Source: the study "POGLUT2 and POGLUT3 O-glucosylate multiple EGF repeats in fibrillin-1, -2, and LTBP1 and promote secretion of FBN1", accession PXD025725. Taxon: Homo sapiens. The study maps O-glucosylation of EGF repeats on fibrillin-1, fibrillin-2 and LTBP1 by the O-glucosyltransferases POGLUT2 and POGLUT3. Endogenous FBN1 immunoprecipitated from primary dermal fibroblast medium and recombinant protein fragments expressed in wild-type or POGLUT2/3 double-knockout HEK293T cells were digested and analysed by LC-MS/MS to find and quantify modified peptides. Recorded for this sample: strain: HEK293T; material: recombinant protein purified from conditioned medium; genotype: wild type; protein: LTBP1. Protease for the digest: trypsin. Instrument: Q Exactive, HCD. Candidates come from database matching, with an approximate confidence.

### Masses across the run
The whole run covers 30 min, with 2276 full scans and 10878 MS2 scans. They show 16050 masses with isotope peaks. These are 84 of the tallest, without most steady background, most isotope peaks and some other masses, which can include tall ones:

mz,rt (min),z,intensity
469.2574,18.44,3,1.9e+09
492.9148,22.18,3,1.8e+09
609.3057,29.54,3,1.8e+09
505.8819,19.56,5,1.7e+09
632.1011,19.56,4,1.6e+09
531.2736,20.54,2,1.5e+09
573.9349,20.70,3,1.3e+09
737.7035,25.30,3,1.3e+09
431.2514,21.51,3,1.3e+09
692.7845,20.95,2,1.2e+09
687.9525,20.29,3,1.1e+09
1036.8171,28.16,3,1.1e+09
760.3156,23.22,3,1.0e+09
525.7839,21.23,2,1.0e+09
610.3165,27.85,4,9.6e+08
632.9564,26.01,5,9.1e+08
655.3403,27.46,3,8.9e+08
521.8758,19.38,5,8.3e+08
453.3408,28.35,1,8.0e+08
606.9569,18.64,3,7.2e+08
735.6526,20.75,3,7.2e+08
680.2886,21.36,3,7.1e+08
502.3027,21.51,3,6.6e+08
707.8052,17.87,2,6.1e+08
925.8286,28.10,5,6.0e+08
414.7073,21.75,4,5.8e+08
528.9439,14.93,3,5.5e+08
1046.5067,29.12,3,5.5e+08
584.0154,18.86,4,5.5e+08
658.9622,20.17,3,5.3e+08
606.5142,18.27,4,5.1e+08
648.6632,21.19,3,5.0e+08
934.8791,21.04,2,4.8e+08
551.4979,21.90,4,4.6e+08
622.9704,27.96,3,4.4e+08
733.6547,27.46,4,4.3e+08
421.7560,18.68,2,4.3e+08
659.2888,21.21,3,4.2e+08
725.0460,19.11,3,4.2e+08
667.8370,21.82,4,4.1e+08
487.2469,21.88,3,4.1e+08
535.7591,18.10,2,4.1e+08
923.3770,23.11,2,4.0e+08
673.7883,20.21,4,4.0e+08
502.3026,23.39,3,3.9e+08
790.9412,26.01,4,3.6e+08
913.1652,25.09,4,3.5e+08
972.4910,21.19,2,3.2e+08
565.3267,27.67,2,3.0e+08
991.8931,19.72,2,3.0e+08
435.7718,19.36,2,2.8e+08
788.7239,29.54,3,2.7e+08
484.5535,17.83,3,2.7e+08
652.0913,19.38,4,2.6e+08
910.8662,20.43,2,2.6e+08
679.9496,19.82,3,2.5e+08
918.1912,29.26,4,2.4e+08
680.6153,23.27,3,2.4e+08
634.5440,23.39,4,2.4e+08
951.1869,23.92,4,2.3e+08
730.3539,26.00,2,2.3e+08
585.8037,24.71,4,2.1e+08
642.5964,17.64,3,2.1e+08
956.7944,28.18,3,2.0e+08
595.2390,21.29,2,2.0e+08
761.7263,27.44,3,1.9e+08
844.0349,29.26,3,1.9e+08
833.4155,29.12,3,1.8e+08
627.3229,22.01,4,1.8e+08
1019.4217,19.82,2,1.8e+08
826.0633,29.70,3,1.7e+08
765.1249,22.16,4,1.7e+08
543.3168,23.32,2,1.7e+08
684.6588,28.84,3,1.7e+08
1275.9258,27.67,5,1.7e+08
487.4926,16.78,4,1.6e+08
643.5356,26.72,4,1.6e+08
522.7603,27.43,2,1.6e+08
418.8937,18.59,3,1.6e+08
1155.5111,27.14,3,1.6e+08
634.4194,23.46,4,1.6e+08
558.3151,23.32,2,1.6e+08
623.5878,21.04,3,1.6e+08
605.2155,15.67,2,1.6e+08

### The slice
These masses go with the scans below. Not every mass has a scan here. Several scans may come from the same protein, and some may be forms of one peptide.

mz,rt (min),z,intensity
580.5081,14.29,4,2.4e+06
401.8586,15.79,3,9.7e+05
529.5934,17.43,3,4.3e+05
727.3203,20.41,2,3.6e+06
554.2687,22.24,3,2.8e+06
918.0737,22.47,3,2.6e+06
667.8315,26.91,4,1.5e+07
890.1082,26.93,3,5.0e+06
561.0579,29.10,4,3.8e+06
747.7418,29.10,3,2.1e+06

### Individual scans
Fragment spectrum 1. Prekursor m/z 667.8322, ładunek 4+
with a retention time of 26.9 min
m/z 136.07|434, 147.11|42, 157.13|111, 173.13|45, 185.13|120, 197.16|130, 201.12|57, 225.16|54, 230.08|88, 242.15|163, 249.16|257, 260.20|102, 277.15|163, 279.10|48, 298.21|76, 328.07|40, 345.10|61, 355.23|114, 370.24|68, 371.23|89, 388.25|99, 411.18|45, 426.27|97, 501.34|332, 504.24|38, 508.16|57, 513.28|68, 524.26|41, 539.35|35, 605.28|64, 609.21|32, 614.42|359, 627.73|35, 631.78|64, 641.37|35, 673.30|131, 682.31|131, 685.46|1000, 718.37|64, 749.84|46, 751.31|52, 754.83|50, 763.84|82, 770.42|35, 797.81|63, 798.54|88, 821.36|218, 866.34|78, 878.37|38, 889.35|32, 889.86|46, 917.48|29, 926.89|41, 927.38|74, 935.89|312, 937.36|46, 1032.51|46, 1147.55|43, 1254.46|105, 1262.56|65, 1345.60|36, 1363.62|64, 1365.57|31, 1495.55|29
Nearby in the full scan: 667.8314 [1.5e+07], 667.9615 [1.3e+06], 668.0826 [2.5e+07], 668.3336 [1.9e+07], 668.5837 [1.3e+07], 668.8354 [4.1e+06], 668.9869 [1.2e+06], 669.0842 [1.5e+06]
Peaks accounted for:
mz,ion
136.07,Y immonium
147.11,y1
157.13,int. IA-CO
185.13,int. IA
230.08,int. DN
242.15,int. LQ
249.16,a2
260.20,y2
277.15,b2
279.10,int. YD
298.21,int. IAL
345.10,int. DND
355.23,int. LLQ
370.24,y3-H2O
371.23,y3-NH3
388.25,y3
426.27,int. ALLQ
501.34,y4
508.16,int. YDND
513.28,b4
614.42,y5
631.78,b10++
641.37,b5
673.30,b11-H2O++
682.31,b11++
685.46,y6
754.83,b12-H2O++
763.84,b12++
770.42,b6
798.54,y7
821.36,b13++
878.37,b14++
917.48,b7
926.89,b15-H2O++
927.38,b15-NH3++
935.89,b15++
1032.51,b8
1147.55,b9
1262.56,b10
1345.60,b11-H2O
1363.62,b11
Peptide: YIVHKEFDDDTYDNDIALLQLK
Estimated probability: 99%

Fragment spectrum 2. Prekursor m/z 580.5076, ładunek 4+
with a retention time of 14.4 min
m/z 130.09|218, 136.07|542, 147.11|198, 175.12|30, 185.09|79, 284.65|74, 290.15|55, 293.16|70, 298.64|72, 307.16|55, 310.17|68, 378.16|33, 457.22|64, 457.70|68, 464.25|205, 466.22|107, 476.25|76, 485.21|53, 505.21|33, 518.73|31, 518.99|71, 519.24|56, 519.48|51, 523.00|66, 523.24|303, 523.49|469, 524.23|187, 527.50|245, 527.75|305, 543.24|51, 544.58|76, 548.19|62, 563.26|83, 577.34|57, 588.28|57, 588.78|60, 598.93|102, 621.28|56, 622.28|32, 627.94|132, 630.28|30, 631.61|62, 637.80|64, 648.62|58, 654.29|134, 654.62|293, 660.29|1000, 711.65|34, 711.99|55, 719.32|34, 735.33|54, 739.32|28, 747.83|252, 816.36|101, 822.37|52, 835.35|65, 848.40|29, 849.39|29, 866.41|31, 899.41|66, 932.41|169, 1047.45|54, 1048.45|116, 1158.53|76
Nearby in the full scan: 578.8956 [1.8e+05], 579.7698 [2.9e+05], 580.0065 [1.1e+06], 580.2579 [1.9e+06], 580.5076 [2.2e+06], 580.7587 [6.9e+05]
Peaks accounted for: none made
Peptide: no reliable match

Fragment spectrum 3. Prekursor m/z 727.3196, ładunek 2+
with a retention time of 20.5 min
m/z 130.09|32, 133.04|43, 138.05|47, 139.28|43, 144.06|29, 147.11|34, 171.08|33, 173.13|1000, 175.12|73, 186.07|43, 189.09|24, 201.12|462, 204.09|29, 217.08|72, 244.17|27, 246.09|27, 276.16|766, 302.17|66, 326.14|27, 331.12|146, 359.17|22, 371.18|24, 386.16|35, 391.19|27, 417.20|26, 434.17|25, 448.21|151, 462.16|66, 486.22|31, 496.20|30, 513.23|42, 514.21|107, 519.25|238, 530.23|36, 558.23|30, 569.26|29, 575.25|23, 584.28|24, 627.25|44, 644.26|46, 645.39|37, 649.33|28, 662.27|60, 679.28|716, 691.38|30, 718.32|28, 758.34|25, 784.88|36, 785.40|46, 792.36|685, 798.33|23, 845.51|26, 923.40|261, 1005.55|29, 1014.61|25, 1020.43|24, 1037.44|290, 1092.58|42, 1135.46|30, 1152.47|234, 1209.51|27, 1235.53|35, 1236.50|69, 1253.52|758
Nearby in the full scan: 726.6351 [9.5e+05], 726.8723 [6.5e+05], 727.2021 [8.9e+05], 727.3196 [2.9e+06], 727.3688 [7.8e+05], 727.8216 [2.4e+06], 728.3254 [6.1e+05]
Peaks accounted for:
mz,ion
133.04,C(cam) immonium
173.13,a2
175.12,y1
189.09,int. TD-CO
201.12,b2
217.08,int. TD
246.09,int. NM
276.16,y2
302.17,b3
331.12,int. TDN
359.17,int. NML
391.19,y3
417.20,b4
448.21,y4
462.16,int. TDNM
513.23,b5-H2O
514.21,b5-NH3
519.25,y5
644.26,b6-H2O
679.28,y6
792.36,y7
923.40,y8
1037.44,y9
1152.47,y10
1236.50,y11-NH3
1253.52,y11
Peptide: TVTDNMLC[Carbamidomethyl]AGDTR
Estimated probability: 99%

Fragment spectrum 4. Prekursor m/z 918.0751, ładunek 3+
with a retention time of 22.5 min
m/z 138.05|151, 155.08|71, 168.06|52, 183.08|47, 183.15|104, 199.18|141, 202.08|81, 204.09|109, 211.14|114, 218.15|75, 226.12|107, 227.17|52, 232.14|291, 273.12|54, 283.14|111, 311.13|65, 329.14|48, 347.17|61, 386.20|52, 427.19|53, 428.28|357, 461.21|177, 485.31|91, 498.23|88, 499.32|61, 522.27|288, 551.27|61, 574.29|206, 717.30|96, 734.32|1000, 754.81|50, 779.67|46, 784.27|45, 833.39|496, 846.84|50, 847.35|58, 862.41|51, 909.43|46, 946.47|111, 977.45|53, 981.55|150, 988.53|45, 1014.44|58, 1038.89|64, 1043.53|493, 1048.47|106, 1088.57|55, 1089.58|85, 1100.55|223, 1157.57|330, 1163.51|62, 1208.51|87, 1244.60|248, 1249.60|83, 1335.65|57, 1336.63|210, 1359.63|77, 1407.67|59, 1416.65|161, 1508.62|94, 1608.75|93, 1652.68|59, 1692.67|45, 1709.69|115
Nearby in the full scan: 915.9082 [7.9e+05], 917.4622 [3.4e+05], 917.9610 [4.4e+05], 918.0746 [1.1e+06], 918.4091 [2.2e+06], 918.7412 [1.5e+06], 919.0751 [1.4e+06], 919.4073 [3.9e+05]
Peaks accounted for:
mz,ion
155.08,int. GP
183.15,int. PL-CO
202.08,b3
211.14,int. PL
226.12,int. PQ
232.14,y2
283.14,int. GPQ
347.17,y3
427.19,b5
461.21,y4
498.23,b6
522.27,y9++
574.29,y5
717.30,y6-NH3
734.32,y6
754.81,b15++
833.39,y7
862.41,b9
946.47,y8
977.45,b10
1014.44,y19++
1043.53,y9
1048.47,b11
1100.55,y10
1157.57,y11
1163.51,y22++
1208.51,b12
1244.60,y12
1359.63,y13
1416.65,y14
1508.62,b15
1652.68,b17
1692.67,b18-NH3
1709.69,b18
Peptide: SGGPQANLHDAC[Carbamidomethyl]QGDSGGPLVC[Carbamidomethyl]LNDGR
Estimated probability: 99%

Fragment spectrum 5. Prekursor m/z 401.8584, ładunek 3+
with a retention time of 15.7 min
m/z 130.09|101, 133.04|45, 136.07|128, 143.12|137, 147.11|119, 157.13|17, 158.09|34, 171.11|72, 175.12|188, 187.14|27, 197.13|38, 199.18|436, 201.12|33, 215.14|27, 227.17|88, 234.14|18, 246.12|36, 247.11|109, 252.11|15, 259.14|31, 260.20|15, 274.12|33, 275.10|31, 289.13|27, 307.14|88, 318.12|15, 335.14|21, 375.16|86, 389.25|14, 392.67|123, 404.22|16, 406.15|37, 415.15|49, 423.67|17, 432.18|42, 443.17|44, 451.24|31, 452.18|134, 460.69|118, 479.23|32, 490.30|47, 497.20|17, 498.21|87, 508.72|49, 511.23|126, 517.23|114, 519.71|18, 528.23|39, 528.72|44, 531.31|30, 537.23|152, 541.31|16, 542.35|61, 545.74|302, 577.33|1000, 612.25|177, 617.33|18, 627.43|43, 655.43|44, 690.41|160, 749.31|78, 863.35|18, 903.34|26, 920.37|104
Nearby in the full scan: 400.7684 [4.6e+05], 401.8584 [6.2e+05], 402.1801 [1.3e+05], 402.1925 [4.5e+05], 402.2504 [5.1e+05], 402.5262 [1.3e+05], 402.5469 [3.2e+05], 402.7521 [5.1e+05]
Peaks accounted for:
mz,ion
133.04,C(cam) immonium
136.07,Y immonium
143.12,a2
158.09,y1-NH3
171.11,b2
175.12,y1
318.12,y2-NH3
335.14,y2
375.16,y5++
423.67,y6-NH3++
432.18,y6++
452.18,y7-NH3++
460.69,y7++
498.21,y3
508.72,y8-NH3++
517.23,y8++
537.23,y9-NH3++
545.74,y9++
612.25,y4
749.31,y5
863.35,y6
903.34,y7-NH3
920.37,y7
Peptide: LGLGNHNYC[Carbamidomethyl]R
Estimated probability: 99%

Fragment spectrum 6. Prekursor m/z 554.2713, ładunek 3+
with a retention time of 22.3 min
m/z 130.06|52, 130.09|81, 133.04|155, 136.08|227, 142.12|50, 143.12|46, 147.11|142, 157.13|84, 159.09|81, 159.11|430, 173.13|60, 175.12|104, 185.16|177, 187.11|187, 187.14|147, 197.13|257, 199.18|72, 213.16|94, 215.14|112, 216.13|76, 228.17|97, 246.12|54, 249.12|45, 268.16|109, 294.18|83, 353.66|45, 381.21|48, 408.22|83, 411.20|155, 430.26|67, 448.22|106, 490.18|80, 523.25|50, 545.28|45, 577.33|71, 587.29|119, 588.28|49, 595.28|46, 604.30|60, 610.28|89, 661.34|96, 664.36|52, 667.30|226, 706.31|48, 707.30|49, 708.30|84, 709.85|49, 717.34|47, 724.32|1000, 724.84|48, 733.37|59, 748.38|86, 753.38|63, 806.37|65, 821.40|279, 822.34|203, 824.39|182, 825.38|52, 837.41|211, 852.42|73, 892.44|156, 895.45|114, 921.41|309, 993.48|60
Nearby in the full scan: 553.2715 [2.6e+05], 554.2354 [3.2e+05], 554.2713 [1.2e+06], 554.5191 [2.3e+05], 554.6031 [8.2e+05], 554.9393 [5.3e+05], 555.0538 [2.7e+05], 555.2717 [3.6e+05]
Peaks accounted for:
mz,ion
130.09,y1-NH3
133.04,C(cam) immonium
147.11,y1
216.13,b2
294.18,y2
353.66,y7-H2O++
408.22,y3
430.26,b4
523.25,y4
577.33,b5
610.28,y5
664.36,b6
667.30,y6
706.31,y7-H2O
707.30,y7-NH3
724.32,y7
824.39,b7
837.41,y8
Peptide: SKLTFSC[Carbamidomethyl]LGGSDNFK
Estimated probability: 99%

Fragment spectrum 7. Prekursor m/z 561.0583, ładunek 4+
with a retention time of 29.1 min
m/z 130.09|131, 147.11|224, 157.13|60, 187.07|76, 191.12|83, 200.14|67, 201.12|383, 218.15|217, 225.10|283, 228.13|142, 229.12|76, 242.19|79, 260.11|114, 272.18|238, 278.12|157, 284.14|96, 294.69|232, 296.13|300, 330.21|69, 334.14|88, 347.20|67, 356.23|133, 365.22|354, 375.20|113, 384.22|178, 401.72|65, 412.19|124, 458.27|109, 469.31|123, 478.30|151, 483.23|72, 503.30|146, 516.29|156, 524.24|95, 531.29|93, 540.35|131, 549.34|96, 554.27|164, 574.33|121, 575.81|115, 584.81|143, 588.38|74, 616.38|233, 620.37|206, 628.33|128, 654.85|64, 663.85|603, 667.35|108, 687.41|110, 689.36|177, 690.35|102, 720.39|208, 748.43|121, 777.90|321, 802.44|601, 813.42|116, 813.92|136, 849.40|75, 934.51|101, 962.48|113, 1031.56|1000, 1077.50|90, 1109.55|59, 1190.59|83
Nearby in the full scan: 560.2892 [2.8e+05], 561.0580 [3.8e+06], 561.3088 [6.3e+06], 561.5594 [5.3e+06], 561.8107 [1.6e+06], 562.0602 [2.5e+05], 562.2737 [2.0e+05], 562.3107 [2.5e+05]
Peaks accounted for:
mz,ion
130.09,y1-NH3
147.11,y1
187.07,int. AD
200.14,y2-H2O
201.12,y2-NH3
218.15,y2
225.10,int. SH
228.13,int. GGL
229.12,int. DI
242.19,b2
278.12,int. ASH-H2O
284.14,int. PW
296.13,int. ASH
334.14,int. FAD
347.20,y3-H2O
356.23,b4
365.22,y3
375.20,int. GGLF
384.22,int. QAAI
401.72,b8++
412.19,int. PWQ
458.27,b9++
469.31,b5
478.30,y4
483.23,int. PWQA
516.29,y9++
549.34,y5
554.27,int. PWQAA
584.81,y10++
588.38,a6
616.38,b6
620.37,y6
628.33,y11++
654.85,y12-H2O++
663.85,y12++
667.35,y19+++
687.41,b7
720.39,y13++
748.43,y7
777.90,y14++
802.44,b8
813.42,y15++
813.92,y15++ isotope
934.51,y8
1031.56,y9
Peptide: IKGGLFADIASHPWQAAIFAK
Estimated probability: 99%

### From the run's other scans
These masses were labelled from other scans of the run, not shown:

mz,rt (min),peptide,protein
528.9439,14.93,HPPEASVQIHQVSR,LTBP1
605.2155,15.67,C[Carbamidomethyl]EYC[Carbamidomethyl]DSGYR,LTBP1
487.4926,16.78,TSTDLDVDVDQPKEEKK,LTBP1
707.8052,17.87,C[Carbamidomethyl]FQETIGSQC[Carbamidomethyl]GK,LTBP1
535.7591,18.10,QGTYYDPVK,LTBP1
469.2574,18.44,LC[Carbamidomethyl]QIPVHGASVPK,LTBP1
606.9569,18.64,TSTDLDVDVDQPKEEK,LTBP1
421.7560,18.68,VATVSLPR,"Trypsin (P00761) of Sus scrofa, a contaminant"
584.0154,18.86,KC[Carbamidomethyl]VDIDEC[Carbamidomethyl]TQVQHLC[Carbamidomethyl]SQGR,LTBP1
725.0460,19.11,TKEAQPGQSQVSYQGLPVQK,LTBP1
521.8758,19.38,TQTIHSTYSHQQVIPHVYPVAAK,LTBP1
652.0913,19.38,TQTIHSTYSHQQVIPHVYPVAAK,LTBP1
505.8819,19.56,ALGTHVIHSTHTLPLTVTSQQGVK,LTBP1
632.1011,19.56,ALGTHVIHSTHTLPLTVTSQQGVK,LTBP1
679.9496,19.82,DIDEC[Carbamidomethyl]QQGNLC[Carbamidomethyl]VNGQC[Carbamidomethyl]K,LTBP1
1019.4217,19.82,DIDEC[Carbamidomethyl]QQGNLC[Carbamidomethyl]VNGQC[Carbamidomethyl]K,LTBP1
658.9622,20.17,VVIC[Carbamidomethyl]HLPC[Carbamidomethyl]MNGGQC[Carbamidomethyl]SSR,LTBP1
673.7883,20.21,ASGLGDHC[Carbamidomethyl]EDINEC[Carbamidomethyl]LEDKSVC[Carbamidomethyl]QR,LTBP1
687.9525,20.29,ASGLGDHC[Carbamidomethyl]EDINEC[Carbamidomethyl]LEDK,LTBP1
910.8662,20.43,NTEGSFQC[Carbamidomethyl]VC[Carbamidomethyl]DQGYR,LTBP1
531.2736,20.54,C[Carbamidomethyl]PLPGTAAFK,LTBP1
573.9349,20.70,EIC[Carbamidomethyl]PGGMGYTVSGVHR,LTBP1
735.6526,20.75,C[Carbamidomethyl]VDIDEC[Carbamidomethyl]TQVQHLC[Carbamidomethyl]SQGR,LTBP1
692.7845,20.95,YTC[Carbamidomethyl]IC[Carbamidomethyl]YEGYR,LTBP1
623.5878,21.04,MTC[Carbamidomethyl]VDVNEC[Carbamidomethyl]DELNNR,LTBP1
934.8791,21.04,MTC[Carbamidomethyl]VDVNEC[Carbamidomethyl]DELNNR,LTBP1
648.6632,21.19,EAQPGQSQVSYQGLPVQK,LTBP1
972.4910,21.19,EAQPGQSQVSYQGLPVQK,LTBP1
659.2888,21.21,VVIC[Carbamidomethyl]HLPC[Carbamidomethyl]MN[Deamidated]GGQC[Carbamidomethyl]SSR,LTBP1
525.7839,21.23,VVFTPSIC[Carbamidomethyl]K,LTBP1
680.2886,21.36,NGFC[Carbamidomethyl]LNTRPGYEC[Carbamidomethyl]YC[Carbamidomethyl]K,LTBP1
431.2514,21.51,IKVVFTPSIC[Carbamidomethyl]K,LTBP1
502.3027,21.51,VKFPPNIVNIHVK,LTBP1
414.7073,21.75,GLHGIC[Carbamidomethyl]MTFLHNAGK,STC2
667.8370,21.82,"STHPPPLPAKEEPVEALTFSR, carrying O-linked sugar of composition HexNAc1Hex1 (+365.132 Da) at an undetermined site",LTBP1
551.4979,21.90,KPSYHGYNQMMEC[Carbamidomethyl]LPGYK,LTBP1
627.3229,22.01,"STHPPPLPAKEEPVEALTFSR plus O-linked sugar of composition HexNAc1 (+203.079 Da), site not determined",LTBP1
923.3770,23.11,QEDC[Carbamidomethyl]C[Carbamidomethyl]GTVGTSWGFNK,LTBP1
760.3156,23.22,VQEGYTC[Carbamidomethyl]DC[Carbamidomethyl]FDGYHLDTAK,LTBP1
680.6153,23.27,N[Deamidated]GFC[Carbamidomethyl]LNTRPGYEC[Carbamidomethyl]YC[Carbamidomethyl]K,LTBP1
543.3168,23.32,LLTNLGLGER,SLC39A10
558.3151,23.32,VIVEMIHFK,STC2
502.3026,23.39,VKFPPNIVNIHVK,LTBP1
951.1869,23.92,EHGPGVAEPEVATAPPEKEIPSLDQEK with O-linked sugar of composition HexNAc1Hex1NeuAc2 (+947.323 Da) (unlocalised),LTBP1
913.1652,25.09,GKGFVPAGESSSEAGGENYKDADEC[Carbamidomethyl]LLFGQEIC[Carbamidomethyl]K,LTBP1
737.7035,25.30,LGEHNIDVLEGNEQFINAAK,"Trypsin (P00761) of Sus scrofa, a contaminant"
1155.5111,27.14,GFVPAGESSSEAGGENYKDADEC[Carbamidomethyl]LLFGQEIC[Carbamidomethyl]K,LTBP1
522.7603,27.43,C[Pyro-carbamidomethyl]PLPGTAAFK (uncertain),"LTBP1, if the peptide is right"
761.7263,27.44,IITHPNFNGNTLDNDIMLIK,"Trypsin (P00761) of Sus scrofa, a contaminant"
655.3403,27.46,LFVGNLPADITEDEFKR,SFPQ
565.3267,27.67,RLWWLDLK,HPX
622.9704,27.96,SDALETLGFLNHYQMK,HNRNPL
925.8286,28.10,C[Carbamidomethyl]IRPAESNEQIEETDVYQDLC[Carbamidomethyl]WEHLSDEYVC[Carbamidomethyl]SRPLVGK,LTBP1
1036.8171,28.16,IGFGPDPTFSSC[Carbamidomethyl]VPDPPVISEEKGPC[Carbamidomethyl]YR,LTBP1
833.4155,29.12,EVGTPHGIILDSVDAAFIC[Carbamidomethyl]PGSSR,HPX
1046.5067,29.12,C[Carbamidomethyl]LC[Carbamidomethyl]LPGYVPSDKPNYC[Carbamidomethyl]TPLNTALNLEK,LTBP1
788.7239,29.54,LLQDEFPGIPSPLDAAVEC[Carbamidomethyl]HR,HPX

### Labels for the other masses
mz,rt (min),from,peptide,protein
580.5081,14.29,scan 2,unknown,-
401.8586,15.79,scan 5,LGLGNHNYC[Carbamidomethyl]R,PLAT
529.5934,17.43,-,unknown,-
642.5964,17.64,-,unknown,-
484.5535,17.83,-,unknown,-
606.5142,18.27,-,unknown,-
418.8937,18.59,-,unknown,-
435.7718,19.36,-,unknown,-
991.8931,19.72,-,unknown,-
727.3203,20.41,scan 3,TVTDNMLC[Carbamidomethyl]AGDTR,PLAT
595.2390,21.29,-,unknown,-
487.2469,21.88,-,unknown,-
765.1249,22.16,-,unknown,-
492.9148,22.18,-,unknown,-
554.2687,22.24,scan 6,SKLTFSC[Carbamidomethyl]LGGSDNFK,PTGES3
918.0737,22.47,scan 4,SGGPQANLHDAC[Carbamidomethyl]QGDSGGPLVC[Carbamidomethyl]LNDGR,PLAT
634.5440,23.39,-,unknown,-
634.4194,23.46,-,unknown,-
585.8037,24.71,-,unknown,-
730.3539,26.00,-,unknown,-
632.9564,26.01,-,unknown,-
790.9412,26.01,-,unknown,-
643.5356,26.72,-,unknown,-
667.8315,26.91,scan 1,YIVHKEFDDDTYDNDIALLQLK,PLAT
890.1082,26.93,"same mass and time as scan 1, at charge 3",YIVHKEFDDDTYDNDIALLQLK,PLAT
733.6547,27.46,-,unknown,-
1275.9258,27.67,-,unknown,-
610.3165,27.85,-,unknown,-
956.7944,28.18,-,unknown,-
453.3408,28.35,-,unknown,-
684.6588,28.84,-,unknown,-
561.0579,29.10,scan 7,IKGGLFADIASHPWQAAIFAK,PLAT
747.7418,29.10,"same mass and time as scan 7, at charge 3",IKGGLFADIASHPWQAAIFAK,PLAT
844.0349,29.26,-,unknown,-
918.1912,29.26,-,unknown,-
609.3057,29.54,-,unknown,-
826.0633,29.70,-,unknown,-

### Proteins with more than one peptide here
- Scans 1, 3, 4, 5 and 7: 5 peptides of Tissue-type plasminogen activator (PLAT, P00750). These scans cover residues 171-180, 311-331, 392-413 and 485-524 of its 562 residues.